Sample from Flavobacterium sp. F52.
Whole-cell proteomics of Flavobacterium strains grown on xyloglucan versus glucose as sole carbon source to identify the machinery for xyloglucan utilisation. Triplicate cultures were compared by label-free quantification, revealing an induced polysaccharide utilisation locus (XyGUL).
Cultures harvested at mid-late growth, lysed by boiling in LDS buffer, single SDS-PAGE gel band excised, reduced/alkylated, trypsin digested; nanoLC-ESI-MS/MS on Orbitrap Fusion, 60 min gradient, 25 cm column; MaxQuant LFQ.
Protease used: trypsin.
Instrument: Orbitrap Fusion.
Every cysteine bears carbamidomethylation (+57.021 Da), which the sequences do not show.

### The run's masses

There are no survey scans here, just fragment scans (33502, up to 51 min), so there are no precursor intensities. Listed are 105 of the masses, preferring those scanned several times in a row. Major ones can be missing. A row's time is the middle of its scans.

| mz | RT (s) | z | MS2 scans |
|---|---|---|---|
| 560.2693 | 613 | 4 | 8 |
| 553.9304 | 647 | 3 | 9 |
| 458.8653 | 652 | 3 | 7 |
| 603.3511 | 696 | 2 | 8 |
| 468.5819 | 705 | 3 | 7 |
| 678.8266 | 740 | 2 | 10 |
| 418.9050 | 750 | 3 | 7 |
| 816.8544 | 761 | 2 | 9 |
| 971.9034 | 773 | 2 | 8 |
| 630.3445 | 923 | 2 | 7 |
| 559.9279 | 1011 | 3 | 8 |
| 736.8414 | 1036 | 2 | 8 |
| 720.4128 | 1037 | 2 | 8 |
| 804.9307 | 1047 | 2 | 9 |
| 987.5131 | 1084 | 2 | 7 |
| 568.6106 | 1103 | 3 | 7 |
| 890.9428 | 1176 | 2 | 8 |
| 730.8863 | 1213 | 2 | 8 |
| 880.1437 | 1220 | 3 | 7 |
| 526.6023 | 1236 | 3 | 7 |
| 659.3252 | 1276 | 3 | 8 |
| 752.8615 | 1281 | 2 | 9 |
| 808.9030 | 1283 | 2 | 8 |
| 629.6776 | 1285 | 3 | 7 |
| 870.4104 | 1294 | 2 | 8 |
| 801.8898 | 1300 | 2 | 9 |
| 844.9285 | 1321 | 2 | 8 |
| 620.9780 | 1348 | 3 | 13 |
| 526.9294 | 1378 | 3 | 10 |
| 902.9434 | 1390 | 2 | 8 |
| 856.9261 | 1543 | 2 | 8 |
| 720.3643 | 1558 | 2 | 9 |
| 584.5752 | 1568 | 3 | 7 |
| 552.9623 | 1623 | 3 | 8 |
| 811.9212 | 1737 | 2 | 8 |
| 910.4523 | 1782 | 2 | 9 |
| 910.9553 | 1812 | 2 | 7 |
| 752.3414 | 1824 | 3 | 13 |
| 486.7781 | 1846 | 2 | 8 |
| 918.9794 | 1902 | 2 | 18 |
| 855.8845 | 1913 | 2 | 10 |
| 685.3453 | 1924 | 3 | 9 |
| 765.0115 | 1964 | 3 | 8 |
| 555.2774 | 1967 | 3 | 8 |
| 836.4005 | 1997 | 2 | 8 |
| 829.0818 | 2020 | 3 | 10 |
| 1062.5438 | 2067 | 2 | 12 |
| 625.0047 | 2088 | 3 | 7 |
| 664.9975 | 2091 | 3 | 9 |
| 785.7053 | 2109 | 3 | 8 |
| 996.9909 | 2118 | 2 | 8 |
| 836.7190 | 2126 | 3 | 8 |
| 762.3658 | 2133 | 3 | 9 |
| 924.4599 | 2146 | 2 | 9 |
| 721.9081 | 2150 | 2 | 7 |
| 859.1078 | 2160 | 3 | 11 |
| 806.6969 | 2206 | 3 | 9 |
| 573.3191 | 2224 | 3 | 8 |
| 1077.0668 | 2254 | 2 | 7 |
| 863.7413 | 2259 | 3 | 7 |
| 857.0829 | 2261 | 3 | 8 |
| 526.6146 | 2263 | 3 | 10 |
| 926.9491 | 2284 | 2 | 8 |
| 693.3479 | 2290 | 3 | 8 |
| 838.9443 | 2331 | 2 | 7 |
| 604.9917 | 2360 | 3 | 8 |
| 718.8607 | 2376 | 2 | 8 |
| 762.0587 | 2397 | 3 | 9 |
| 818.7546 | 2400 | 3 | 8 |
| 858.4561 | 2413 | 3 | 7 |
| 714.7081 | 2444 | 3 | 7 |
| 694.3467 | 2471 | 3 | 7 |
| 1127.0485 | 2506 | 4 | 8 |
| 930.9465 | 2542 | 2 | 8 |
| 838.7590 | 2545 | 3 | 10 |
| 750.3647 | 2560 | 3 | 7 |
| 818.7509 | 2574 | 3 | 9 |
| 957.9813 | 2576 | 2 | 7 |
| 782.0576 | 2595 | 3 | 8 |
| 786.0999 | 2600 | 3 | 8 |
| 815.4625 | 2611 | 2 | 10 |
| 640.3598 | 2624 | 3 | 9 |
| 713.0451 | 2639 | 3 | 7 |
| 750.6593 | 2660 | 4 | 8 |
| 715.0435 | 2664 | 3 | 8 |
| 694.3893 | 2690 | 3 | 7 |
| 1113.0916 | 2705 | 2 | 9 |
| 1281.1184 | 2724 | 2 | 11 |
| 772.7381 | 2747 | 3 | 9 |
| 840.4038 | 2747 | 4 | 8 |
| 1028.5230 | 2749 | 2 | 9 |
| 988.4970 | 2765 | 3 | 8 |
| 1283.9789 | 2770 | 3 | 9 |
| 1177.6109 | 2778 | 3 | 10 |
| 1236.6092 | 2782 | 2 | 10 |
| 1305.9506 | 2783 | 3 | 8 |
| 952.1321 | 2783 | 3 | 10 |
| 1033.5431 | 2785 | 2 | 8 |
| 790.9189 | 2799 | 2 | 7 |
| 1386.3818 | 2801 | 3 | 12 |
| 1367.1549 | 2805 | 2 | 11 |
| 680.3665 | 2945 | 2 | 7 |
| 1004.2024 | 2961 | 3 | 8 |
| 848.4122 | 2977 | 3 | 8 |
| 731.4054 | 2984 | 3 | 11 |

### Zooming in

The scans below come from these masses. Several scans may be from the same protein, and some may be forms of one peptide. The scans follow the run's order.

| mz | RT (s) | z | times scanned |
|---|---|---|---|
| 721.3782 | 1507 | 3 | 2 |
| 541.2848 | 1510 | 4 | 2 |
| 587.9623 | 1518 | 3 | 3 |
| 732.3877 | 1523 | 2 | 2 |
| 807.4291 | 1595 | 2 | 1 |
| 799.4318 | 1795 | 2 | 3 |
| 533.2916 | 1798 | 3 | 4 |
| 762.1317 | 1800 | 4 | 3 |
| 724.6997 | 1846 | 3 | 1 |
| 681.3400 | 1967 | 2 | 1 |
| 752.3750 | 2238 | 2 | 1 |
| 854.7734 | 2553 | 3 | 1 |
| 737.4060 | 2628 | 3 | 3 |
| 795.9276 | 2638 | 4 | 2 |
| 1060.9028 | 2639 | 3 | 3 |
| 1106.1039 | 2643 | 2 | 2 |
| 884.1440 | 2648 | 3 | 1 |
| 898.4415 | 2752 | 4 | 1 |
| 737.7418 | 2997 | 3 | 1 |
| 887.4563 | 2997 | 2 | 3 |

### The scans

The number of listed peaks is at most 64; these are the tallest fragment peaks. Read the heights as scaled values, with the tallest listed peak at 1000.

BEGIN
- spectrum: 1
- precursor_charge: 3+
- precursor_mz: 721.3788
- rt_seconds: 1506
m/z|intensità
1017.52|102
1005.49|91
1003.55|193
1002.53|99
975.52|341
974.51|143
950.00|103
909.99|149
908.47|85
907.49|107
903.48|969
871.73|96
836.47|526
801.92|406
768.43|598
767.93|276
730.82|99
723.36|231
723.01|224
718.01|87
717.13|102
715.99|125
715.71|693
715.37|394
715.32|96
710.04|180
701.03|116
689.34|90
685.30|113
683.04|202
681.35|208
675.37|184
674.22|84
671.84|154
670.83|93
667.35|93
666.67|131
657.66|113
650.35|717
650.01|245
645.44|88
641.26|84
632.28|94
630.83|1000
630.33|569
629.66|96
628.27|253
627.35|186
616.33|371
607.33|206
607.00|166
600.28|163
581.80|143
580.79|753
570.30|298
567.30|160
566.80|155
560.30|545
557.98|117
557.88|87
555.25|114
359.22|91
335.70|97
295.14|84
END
Rank 1: DVEFHGKPLHVTIEPNTTK
Probability correct: 99%
Marked peaks: y5 at 560.30; y10(2+) at 570.30; b10(2+) at 580.79; y16(3+) at 607.00; b5 at 628.27; b11(2+) at 630.33; y17(3+) at 650.01; b12-H2O(2+) at 671.84; y12(2+) at 675.37; y18(3+) at 683.04; b6 at 685.30; y6 at 689.34; precursor-H2O(3+) at 715.37; precursor-NH3(3+) at 715.71; y14(2+) at 767.93; b14(2+) at 801.92; y15(2+) at 836.47; y8 at 903.48; y16(2+) at 909.99; y17(2+) at 974.51; y9 at 1002.53

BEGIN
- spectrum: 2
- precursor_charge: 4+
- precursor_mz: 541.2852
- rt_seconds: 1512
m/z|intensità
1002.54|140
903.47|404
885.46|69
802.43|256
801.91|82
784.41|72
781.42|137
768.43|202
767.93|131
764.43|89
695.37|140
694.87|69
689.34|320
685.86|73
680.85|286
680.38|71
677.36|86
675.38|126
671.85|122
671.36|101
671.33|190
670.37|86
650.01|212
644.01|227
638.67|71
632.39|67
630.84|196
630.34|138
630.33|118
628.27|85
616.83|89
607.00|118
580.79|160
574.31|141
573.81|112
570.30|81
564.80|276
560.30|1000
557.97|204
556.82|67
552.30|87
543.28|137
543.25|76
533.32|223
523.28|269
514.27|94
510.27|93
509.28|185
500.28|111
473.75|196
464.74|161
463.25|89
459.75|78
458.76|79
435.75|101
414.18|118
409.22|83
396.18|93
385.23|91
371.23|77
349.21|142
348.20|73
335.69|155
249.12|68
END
Same neutral mass as scan 1, at another charge and at about the same time. The peaks in common include that scan's y6, y8, y9, y10(2+), y12(2+), y14(2+), y16(3+) and y17(3+).
Rank 1: DVEFHGKPLHVTIEPNTTK
Probability correct: 99%
Marked peaks: int. PLH at 348.20; y3 at 349.21; y4 at 463.25; y5-NH3 at 543.28; y15(3+) at 557.97; y5 at 560.30; y10(2+) at 570.30; b10(2+) at 580.79; y16(3+) at 607.00; b5 at 628.27; b11(2+) at 630.33; y17(3+) at 650.01; y6-H2O at 671.33; b12-H2O(2+) at 671.85; y12(2+) at 675.38; b12(2+) at 680.85; y6 at 689.34; y14(2+) at 767.93; y14(2+) 13C at 768.43; y7-H2O at 784.41; b14(2+) at 801.91; y7 at 802.43; y8-H2O at 885.46; y8 at 903.47; y9 at 1002.54

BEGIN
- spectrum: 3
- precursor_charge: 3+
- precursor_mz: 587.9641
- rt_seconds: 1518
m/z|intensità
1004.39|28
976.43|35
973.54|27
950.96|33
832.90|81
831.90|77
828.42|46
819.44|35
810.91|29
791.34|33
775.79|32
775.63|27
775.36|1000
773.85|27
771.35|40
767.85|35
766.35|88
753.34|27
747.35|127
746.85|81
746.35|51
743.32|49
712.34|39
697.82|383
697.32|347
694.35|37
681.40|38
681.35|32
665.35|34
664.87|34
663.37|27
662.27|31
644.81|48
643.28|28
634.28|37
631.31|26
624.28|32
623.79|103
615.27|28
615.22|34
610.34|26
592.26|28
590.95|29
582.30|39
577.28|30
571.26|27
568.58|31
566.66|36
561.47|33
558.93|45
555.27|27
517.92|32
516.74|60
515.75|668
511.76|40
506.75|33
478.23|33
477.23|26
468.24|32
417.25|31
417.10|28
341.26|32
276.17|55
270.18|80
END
Rank 1: VIGVFTDPGGEREETR
Probability correct: 90%
Marked peaks: b3 at 270.18; y2 at 276.17; int. IGVF at 417.25; y9-H2O(2+) at 506.75; y9(2+) at 515.75; precursor-NH3(3+) at 582.30; y11-NH3(2+) at 615.27; y11(2+) at 623.79; y12(2+) at 697.32; y12(2+) 13C at 697.82; y13(2+) at 746.85; y13(2+) 13C at 747.35; y14-H2O(2+) at 766.35; y14(2+) at 775.36; y15(2+) at 831.90

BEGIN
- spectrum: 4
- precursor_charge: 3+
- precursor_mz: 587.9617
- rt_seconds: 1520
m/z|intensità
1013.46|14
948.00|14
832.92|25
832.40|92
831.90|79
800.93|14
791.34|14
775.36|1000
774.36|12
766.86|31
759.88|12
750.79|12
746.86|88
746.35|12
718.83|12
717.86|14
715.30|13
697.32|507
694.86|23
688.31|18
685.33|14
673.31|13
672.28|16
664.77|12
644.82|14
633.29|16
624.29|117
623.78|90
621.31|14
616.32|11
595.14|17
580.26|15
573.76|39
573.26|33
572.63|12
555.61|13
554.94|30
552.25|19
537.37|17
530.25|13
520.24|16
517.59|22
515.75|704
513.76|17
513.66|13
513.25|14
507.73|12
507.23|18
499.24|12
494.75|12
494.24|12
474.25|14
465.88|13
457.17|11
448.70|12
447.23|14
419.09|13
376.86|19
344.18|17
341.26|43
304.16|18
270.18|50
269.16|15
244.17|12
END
Same precursor as scan 3 and at about the same time. Shared peaks include that scan's b3, y9(2+), y11(2+), y12(2+), y13(2+), y14(2+) and y15(2+).
Rank 1: VIGVFTDPGGEREETR
Probability correct: 90%
Marked peaks: b3 at 270.18; int. GVF at 304.16; y9-NH3(2+) at 507.23; y9(2+) at 515.75; y15(3+) at 554.94; y10(2+) at 573.26; y10(2+) 13C at 573.76; y11(2+) at 623.78; y11(2+) 13C at 624.29; y12-H2O(2+) at 688.31; y12(2+) at 697.32; y13(2+) at 746.86; y14-NH3(2+) at 766.86; y14(2+) at 775.36; y15(2+) at 831.90; y15(2+) 13C at 832.40; y9-NH3 at 1013.46

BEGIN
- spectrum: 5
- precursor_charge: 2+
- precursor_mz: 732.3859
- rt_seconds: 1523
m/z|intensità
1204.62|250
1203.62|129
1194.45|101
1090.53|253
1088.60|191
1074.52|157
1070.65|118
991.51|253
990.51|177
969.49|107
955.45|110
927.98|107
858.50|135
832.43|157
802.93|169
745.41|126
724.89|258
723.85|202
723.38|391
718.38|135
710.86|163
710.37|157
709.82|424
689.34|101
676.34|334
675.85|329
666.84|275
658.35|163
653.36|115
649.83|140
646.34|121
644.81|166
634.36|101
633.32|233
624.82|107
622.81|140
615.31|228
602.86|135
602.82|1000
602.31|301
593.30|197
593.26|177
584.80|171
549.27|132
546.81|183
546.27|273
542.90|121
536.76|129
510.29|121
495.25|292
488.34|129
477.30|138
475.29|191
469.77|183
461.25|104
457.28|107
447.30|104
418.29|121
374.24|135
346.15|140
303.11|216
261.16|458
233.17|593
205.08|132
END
Rank 1: LFITQDIKEDNK
Probability correct: 99%
Marked peaks: a2 at 233.17; b2 at 261.16; b3 at 374.24; b4-H2O at 457.28; b4 at 475.29; y8(2+) at 495.25; y9-H2O(2+) at 536.76; b10-H2O(2+) at 593.30; b10(2+) at 602.31; y5-H2O at 615.31; y5 at 633.32; y11-H2O(2+) at 666.84; y11(2+) at 675.85; b6 at 718.38; precursor-H2O(2+) at 723.38; b9 at 1088.60; y9 at 1090.53; b10 at 1203.62

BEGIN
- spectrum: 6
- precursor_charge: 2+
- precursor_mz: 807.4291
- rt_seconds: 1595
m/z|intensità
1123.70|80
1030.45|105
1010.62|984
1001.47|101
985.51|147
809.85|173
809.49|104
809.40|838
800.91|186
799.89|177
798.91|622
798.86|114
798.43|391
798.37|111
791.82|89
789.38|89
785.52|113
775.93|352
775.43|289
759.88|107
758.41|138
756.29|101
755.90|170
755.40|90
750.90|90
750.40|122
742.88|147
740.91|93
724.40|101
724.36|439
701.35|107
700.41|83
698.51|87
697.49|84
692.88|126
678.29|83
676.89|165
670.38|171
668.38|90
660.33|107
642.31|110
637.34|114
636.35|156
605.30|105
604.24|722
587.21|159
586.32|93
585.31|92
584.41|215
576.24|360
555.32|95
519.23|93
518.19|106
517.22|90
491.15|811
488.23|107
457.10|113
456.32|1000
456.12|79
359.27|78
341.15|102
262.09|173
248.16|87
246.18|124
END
Rank 1: NM(+15.99)NDLPESLKPIVK
Probability correct: 50%
Lower-ranked matches: NM(+15.99)NDLPESIKPIVK [50%]
Marked peaks, taking the likeliest candidate: y2 at 246.18; b2 at 262.09; y4 at 456.32; b4 at 491.15; a5 at 576.24; y5 at 584.41; b5-NH3 at 587.21; b5 at 604.24; y12-NH3(2+) at 668.38; y12(2+) at 676.89; y6 at 697.49; y13(2+) at 750.40; precursor-CH4SO(2+) at 775.43; precursor-CH4SO(2+) 13C at 775.93; precursor-H2O(2+) at 798.43; precursor-NH3(2+) at 798.91; y9 at 1010.62; b9 at 1030.45; y10 at 1123.70

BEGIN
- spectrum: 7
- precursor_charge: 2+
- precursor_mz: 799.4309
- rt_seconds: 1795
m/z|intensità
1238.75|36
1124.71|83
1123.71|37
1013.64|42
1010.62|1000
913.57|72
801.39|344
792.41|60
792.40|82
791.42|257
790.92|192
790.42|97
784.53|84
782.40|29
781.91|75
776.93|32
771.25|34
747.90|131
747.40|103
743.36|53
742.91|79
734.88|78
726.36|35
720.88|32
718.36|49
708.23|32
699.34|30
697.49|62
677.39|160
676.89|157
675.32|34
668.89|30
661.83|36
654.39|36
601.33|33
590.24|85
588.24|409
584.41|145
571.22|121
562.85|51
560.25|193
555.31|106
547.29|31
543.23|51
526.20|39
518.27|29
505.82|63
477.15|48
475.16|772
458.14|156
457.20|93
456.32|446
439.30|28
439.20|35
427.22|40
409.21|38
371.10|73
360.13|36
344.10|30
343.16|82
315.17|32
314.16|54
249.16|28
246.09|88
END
Rank 1: NMNDLPESLKPIVK
Probability correct: 50%
Lower-ranked matches: NMNDLPESIKPIVK [50%]
Marked peaks, taking the likeliest candidate: b2 at 246.09; int. NDL at 343.16; b3 at 360.13; y4 at 456.32; b4-NH3 at 458.14; b4 at 475.16; y9(2+) at 505.82; int. PESLK at 555.31; a5 at 560.25; b5-NH3 at 571.22; y5 at 584.41; b5 at 588.24; y12(2+) at 676.89; y12(2+) 13C at 677.39; y6 at 697.49; y7 at 784.53; precursor-H2O(2+) at 790.42; precursor-NH3(2+) at 790.92; precursor-NH3(2+) 13C at 791.42; y8 at 913.57; y9 at 1010.62; y10 at 1123.71; y11 at 1238.75

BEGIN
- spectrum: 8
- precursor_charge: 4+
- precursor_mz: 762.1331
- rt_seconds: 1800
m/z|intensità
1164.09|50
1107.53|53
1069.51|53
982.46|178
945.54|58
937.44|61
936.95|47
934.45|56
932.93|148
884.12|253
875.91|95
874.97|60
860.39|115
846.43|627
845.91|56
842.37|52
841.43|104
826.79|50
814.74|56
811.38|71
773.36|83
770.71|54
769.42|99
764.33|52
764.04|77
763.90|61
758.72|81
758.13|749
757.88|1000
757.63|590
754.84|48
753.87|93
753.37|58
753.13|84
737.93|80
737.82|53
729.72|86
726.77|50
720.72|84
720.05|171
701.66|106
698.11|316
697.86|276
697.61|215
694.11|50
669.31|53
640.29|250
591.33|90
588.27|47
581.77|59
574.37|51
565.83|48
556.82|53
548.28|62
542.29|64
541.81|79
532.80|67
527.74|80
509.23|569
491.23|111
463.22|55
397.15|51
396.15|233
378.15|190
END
Rank 1: EEHIPILIHVNELTQPQGHSTSGSHER
Probability correct: 99%
Marked peaks: b3-H2O at 378.15; b3 at 396.15; b4-H2O at 491.23; b4 at 509.23; y10(2+) at 527.74; b9-H2O(2+) at 532.80; b9(2+) at 541.81; int. PILIH at 574.37; b5-H2O at 588.27; b10(2+) at 591.33; y12(2+) at 640.29; y25(4+) at 697.61; y25(4+) 13C at 697.86; y25(4+) 13C2 at 698.11; y14(2+) at 754.84; precursor-H2O(4+) at 757.63; precursor-NH3(4+) at 757.88; precursor-NH3(4+) 13C at 758.13; b13(2+) at 769.42; y7 at 773.36; y15(2+) at 811.38; y8-H2O at 842.37; y23(3+) at 846.43; y8 at 860.39; b15-H2O(2+) at 874.97; y16(2+) at 875.91; y24(3+) at 884.12; y17(2+) at 932.93; b8 at 945.54; y18(2+) at 982.46; y20(2+) at 1107.53; y21(2+) at 1164.09

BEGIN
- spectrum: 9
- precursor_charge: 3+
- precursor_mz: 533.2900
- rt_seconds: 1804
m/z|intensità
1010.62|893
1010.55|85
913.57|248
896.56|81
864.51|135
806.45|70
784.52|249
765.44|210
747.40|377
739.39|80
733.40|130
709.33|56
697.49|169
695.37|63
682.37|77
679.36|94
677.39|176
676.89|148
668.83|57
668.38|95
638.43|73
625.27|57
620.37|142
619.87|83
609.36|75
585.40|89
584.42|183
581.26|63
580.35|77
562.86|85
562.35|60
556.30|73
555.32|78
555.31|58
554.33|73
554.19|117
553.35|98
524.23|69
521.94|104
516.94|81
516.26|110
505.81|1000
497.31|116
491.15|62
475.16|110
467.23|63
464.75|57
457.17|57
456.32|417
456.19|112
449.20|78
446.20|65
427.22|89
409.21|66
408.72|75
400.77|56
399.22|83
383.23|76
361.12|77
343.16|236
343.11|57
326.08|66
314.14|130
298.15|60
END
Rank 1: NMNDLPESLKPIVK
Probability correct: 50%
Lower-ranked matches: NMNDLPESIKPIVK [50%]
Marked peaks, taking the likeliest candidate: int. NDL at 343.16; int. MND at 361.12; int. LPES at 427.22; y4 at 456.32; b4 at 475.16; y9(2+) at 505.81; y10-H2O(2+) at 553.35; int. PESLK at 555.31; y10(2+) at 562.35; y5 at 584.42; y11(2+) at 619.87; y12-NH3(2+) at 668.38; y12(2+) at 676.89; y12(2+) 13C at 677.39; y6 at 697.49; y13-H2O(2+) at 733.40; y7 at 784.52; y8 at 913.57; y9 at 1010.62

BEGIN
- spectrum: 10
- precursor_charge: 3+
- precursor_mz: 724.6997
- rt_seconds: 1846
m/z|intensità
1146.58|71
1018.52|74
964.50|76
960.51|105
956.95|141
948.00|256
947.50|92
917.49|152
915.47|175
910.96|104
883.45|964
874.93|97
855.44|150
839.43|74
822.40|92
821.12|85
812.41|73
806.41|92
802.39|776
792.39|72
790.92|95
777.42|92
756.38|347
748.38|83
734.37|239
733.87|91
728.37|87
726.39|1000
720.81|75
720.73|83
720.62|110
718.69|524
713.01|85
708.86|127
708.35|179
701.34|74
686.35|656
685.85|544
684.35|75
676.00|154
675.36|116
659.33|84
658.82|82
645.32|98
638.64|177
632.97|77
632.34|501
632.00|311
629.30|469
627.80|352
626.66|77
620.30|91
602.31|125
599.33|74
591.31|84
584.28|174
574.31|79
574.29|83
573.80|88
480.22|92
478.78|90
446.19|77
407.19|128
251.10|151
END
Rank 1: DYKGELVISHDIPDENSLK
Probability correct: 99%
Marked peaks: a2 at 251.10; b3 at 407.19; y10(2+) at 584.28; b11-H2O(2+) at 620.30; y11(2+) at 627.80; b11(2+) at 629.30; y17(3+) at 632.00; y17(3+) 13C at 632.34; b12(2+) at 685.85; y18(3+) at 686.35; precursor-H2O(3+) at 718.69; y13(2+) at 733.87; b13(2+) at 734.37; y7 at 802.39; y16-NH3(2+) at 874.93; y16(2+) at 883.45; y8 at 915.47; y17(2+) at 947.50; b17(2+) at 956.95

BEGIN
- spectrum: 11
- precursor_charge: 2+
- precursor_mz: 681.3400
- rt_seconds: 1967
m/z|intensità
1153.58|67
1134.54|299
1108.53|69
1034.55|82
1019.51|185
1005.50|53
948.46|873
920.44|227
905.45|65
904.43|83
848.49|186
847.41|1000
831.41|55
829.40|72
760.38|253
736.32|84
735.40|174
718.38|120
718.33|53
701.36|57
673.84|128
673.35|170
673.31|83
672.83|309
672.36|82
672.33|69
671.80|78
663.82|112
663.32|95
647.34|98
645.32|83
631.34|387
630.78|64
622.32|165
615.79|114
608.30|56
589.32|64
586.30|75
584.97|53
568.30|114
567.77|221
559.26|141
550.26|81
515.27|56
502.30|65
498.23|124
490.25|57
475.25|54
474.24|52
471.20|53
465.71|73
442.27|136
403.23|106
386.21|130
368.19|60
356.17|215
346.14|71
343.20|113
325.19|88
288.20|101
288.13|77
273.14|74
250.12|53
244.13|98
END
Rank 1: LNWTSEEVDLR
Probability correct: 99%
Marked peaks: int. WT at 288.13; y2 at 288.20; y3 at 403.23; b4-NH3 at 498.23; y4 at 502.30; b4 at 515.27; y9-NH3(2+) at 559.26; y9(2+) at 567.77; y10-H2O(2+) at 615.79; y5 at 631.34; precursor-H2O(2+) at 672.33; precursor-NH3(2+) at 672.83; y6 at 760.38; y7-H2O at 829.40; y7 at 847.41; y8 at 948.46; y9 at 1134.54

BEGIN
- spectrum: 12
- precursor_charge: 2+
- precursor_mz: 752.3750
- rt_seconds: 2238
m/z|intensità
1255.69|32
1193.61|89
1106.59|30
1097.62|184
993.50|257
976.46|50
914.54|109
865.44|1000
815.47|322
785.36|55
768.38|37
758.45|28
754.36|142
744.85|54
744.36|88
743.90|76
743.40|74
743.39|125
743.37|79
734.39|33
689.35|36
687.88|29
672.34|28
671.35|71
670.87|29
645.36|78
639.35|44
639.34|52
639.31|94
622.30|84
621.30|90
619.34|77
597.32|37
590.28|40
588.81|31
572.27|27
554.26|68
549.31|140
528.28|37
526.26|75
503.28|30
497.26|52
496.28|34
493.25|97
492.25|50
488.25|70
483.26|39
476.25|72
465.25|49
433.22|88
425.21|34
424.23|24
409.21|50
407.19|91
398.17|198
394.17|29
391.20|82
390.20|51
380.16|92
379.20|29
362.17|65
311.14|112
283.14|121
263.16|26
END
Rank 1: YFSLQPELTYSR
Probability correct: 99%
Marked peaks: a2 at 283.14; b2 at 311.14; b3-H2O at 380.16; b3 at 398.17; y7-H2O(2+) at 424.23; y3 at 425.21; y7(2+) at 433.22; int. FSLQ at 476.25; y8-H2O(2+) at 488.25; b4-H2O at 493.25; y8(2+) at 497.26; y4 at 526.26; y10-NH3(2+) at 588.81; y10(2+) at 597.32; b5-H2O at 621.30; b5-NH3 at 622.30; b5 at 639.31; y5 at 639.35; precursor-H2O(2+) at 743.37; y6 at 768.38; y7 at 865.44; y8-NH3 at 976.46; y8 at 993.50; y9 at 1106.59; y10 at 1193.61
Further peaks fit a co-eluting peptide: EPLSYVGINSVGLR [z=2] - b5 at 590.28; y6 at 645.36; b6 at 689.35; y7 at 758.45; y8 at 815.47; y9 at 914.54

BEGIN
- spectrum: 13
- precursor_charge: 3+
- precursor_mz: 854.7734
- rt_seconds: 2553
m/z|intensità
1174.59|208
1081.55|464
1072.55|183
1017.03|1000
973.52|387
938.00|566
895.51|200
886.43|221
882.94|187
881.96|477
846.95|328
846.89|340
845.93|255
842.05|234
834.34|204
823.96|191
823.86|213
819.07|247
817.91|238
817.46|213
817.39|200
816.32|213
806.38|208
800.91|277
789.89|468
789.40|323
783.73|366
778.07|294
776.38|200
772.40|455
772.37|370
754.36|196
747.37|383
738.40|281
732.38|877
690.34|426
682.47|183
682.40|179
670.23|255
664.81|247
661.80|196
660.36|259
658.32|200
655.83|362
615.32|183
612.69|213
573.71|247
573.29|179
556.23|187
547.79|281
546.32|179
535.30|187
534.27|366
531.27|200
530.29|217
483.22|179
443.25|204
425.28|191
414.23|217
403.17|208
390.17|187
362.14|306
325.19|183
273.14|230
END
Rank 1: TLWESALALDPNLKPDDLYYPK
Probability correct: 90%
Marked peaks: y13(2+) at 789.40; y14(2+) at 845.93; y16(2+) at 938.00; y17(2+) at 973.52; y18(2+) at 1017.03; y19-H2O(2+) at 1072.55; y19(2+) at 1081.55; y20(2+) at 1174.59

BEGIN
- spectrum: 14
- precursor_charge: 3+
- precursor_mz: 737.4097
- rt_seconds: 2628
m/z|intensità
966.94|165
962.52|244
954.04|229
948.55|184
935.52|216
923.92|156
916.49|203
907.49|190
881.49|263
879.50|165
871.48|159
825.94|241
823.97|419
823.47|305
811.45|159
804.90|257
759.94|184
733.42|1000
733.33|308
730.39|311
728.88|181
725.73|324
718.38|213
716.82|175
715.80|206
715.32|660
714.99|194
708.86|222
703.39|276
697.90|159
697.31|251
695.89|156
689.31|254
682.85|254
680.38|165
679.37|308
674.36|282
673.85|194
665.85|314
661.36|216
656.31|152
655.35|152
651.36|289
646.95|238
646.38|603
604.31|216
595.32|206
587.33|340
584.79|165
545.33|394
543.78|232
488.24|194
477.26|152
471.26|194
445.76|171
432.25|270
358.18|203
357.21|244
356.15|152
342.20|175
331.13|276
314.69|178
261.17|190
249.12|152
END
Rank 1: GTFFINDKLNITLSTLGSIR
Probability correct: 90%
Marked peaks: y6-H2O(2+) at 314.69; int. DKL at 357.21; y4 at 432.25; y5 at 545.33; y6 at 646.38; b12-H2O(2+) at 673.85; b12-H2O(2+) 13C at 674.36; b12(2+) at 682.85; b13-H2O(2+) at 730.39; y7 at 733.42; y16(2+) at 879.50

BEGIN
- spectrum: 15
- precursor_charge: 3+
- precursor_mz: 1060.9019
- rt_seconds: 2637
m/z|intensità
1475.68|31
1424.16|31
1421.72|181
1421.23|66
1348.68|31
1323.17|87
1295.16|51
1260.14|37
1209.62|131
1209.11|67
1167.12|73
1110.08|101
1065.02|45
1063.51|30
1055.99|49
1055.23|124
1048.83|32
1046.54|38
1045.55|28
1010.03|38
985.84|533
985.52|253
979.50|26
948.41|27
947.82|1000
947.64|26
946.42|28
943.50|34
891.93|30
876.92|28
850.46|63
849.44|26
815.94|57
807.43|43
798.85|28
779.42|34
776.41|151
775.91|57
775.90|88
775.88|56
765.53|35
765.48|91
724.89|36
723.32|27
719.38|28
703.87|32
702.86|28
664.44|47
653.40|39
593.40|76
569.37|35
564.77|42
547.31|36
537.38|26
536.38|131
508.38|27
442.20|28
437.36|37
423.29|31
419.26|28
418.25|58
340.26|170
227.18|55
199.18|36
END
Rank 1: IILPVGATPTDYNKFPQYAQIAVFDIASK
Probability correct: 90%
Marked peaks: b2 at 227.18; b3 at 340.26; int. ILPV at 423.29; b5 at 536.38; b6 at 593.40; b7 at 664.44; b8 at 765.48; y14(2+) at 775.91; y7 at 779.42; b15-NH3(2+) at 807.43; b15(2+) at 815.94; y15(2+) at 849.44; y8 at 850.46; y26(3+) at 947.82; b18(2+) at 1010.03; b19(2+) at 1045.55; precursor-NH3(3+) at 1055.23; y24(2+) at 1323.17; y26(2+) at 1421.23; y26(2+) 13C at 1421.72

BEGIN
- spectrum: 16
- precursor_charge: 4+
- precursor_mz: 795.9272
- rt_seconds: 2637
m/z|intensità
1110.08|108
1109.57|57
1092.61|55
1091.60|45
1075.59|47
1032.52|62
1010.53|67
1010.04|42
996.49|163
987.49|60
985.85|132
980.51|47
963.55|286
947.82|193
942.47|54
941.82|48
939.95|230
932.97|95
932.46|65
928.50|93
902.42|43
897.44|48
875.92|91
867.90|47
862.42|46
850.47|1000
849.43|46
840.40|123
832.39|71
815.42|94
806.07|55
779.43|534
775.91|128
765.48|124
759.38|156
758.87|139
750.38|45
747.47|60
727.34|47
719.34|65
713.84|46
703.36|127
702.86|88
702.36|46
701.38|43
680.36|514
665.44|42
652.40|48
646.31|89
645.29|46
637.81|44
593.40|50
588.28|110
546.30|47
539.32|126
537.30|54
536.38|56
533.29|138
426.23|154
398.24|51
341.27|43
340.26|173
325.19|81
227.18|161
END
Same neutral mass as scan 15, in a different charge state and at about the same time. Recurring here: that scan's b5, b6, b8, b18(2+), y7, y8, y14(2+) and y26(3+).
Rank 1: IILPVGATPTDYNKFPQYAQIAVFDIASK
Probability correct: 99%
Marked peaks: b2 at 227.18; int. PVGA at 325.19; b3 at 340.26; int. PVGAT at 426.23; y5 at 533.29; b5 at 536.38; y10-H2O(2+) at 537.30; int. PQYAQ at 588.28; b6 at 593.40; y6 at 680.36; int. PTDYNK at 719.34; b8-H2O at 747.47; b8 at 765.48; y14(2+) at 775.91; y7 at 779.43; y21(3+) at 806.07; y8 at 850.47; b17(2+) at 928.50; y26(3+) at 947.82; y9 at 963.55; b18(2+) at 1010.04; y10 at 1091.60; y10 13C at 1092.61; b20(2+) at 1109.57; b20(2+) 13C at 1110.08

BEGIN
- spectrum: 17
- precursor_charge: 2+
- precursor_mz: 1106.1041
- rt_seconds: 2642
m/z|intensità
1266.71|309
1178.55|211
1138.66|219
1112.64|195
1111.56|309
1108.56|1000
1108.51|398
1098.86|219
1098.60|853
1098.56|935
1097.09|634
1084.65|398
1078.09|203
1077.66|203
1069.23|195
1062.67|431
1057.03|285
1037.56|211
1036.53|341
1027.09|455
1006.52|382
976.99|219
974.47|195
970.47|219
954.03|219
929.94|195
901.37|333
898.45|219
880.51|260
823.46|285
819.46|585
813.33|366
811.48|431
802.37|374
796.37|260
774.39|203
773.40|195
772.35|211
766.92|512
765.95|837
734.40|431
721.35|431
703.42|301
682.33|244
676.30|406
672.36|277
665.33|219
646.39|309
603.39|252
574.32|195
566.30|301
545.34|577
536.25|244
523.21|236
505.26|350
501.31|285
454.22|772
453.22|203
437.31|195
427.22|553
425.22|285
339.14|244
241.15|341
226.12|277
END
Rank 1: GTFFIN(+0.98)DKLNITLSTLGSIR
Probability correct: 25%
Marked peaks: a4 at 425.22; b4 at 453.22; y5 at 545.34; b5 at 566.30; y6 at 646.39; y14(2+) at 765.95; b7 at 796.37; y15(2+) at 823.46; precursor-H2O(2+) at 1097.09

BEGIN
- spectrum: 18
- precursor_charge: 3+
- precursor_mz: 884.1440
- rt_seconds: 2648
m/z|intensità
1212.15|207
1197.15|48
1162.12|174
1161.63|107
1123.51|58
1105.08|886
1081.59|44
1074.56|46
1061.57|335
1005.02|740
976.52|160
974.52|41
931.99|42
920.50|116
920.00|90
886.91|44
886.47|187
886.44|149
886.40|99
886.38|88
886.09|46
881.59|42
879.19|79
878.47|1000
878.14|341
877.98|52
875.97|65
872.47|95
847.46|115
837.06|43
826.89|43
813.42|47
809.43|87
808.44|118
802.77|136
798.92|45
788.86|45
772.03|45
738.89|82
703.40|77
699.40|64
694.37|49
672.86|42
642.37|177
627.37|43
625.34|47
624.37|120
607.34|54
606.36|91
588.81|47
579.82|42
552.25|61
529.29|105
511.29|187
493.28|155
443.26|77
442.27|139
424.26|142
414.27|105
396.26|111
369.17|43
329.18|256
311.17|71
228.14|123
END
Rank 1: LNTLSLGNSGVHPSVINLMSELINK
Probability correct: 90%
Marked peaks: b2 at 228.14; b3-H2O at 311.17; b3 at 329.18; a4 at 414.27; b4-H2O at 424.26; b4 at 442.27; b5-H2O at 511.29; b5 at 529.29; b12-NH3(2+) at 588.81; b6-H2O at 624.37; b6 at 642.37; b7 at 699.40; y6 at 703.40; b15(2+) at 738.89; y23(3+) at 808.44; y15(2+) at 847.46; y16(2+) at 875.97; precursor-H2O(3+) at 878.14; precursor-NH3(3+) at 878.47; b19(2+) at 974.52; y18(2+) at 976.52; y19(2+) at 1005.02; y9 at 1061.57; y21(2+) at 1105.08; y22(2+) at 1161.63; y22(2+) 13C at 1162.12; y23(2+) at 1212.15

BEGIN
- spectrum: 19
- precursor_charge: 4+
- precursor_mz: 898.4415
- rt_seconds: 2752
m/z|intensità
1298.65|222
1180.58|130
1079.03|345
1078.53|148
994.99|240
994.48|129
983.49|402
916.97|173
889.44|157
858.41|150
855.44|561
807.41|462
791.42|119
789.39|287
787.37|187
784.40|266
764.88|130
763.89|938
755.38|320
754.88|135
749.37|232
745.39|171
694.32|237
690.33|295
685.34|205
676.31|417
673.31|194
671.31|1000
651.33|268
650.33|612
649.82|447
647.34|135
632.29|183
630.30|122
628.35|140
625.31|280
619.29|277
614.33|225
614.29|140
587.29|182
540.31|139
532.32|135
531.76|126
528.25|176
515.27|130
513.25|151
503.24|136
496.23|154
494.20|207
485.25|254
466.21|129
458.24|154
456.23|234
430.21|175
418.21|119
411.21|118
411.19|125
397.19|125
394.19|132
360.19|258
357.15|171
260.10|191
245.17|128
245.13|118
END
Rank 1: GAMAYTVIVAANASDPAPMQVYAPFAGAAIGEYFR
Probability correct: 90%
Marked peaks: b3 at 260.10; int. PMQ at 357.15; int. PAPM at 397.19; int. PMQV at 456.23; a5 at 466.21; y3 at 485.25; b5 at 494.20; y4 at 614.29; int. PMQVY at 619.29; y12(2+) at 649.82; y5 at 671.31; b7-H2O at 676.31; y13(2+) at 685.34; int. PMQVYA at 690.33; b7 at 694.32; y6 at 784.40; b8-H2O at 789.39; b8 at 807.41; y7 at 855.44; y9 at 983.49; y18(2+) at 994.48; y20(2+) at 1078.53; y20(2+) 13C at 1079.03; y12 at 1298.65

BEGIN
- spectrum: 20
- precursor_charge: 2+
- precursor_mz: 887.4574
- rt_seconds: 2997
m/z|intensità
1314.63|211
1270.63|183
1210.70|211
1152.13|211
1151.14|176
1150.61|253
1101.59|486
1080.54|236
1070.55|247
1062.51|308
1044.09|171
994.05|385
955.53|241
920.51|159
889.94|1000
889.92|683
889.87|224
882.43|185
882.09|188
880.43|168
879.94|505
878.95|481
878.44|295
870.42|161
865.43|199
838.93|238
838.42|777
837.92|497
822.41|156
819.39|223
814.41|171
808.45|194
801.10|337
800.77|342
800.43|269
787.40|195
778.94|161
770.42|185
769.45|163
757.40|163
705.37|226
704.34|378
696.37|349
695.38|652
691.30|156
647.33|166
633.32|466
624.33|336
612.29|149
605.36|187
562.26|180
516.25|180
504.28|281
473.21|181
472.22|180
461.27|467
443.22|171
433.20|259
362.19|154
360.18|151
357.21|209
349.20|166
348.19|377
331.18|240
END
Rank 1: VKEFEADFIAYLNSK
Probability correct: 50%
Lower-ranked matches: VKEFEADFLAYLNSK [50%]
Marked peaks, taking the likeliest candidate: y3 at 348.19; b3 at 357.21; y4 at 461.27; b4 at 504.28; y5 at 624.33; b5 at 633.32; y6 at 695.38; y7 at 808.45; b14(2+) at 814.41; b7 at 819.39; y14(2+) at 837.92; y14(2+) 13C at 838.42; precursor-H2O(2+) at 878.44; precursor-NH3(2+) at 878.95; y8 at 955.53; b9-NH3 at 1062.51; y9 at 1070.55; y11 at 1270.63

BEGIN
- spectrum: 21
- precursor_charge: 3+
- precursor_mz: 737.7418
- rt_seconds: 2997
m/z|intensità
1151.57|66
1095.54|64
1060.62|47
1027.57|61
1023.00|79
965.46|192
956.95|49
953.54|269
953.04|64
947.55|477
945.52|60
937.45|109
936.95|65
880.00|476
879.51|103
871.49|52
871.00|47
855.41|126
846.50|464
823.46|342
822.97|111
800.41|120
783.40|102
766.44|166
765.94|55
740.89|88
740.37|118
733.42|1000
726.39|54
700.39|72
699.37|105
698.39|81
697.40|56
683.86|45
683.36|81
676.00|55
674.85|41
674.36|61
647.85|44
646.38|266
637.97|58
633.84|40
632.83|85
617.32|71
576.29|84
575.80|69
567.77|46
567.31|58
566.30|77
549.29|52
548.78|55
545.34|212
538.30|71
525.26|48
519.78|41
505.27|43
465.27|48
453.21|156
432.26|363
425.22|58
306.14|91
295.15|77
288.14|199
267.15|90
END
Relative to scan 14, this peptide measures about 1.00 Da heavier. Shared peaks include that scan's y4, y5, y6 and y7. Shifted by that mass, divided by the ion's charge: scan 14's b12(2+) to 683.36, y16(2+) to 880.00.
Rank 1: GTFFIN(+0.98)DKLNITLSTLGSIR
Probability correct: 60%
Lower-ranked matches: GTFFINDKLN(+0.98)ITLSTLGSIR [35%]
Marked peaks, taking the likeliest candidate: b3-H2O at 288.14; b3 at 306.14; a4 at 425.22; y4 at 432.26; b4 at 453.21; y9-H2O(2+) at 465.27; a5 at 538.30; y5 at 545.34; b5 at 566.30; b10-NH3(2+) at 567.77; b10(2+) at 576.29; b11(2+) at 632.83; y6 at 646.38; b12-H2O(2+) at 674.36; b12-NH3(2+) at 674.85; b12(2+) at 683.36; y7 at 733.42; y14(2+) at 765.94; b14(2+) at 783.40; y15(2+) at 823.46; y8 at 846.50; y16-H2O(2+) at 871.00; y16-NH3(2+) at 871.49; y16(2+) at 880.00; y9 at 947.55; y17(2+) at 953.54; y10 at 1060.62; b10 at 1151.57

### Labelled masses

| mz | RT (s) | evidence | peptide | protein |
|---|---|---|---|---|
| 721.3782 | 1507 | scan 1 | DVEFHGKPLHVTIEPNTTK | - |
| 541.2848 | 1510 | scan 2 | DVEFHGKPLHVTIEPNTTK | - |
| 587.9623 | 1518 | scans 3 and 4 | VIGVFTDPGGEREETR | - |
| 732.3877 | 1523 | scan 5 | LFITQDIKEDNK | - |
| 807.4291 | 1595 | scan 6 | NM(+15.99)NDLPESLKPIVK (I or L uncertain) | a variant or close relative of atpA |
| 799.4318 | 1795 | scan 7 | NMNDLPESLKPIVK (I or L uncertain) | a variant or close relative of atpA |
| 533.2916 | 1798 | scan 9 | NMNDLPESLKPIVK (I or L uncertain) | a variant or close relative of atpA |
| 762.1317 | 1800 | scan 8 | EEHIPILIHVNELTQPQGHSTSGSHER | - |
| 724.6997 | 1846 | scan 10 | DYKGELVISHDIPDENSLK | - |
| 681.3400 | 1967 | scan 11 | LNWTSEEVDLR | Glutamate dehydrogenase (A0A444W0T0) |
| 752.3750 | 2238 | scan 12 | YFSLQPELTYSR | - |
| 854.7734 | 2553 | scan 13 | TLWESALALDPNLKPDDLYYPK | - |
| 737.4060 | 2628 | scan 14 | GTFFINDKLNITLSTLGSIR | - |
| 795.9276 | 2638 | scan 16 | IILPVGATPTDYNKFPQYAQIAVFDIASK | - |
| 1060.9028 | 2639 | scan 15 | IILPVGATPTDYNKFPQYAQIAVFDIASK | - |
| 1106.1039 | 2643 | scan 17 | GTFFIN(+0.98)DKLNITLSTLGSIR (only a guess) | - |
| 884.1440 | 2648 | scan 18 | LNTLSLGNSGVHPSVINLMSELINK | - |
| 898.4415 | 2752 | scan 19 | GAMAYTVIVAANASDPAPMQVYAPFAGAAIGEYFR | atpA |
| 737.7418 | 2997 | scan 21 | GTFFIN(+0.98)DKLNITLSTLGSIR (site uncertain) | - |
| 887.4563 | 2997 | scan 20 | VKEFEADFIAYLNSK (I or L uncertain) | atpA |

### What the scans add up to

- Scans 6, 7, 9, 19 and 20: 3 peptides of ATP synthase subunit alpha (atpA, A0A444W1Z4, Flavobacterium anhuiense) or of its close relatives.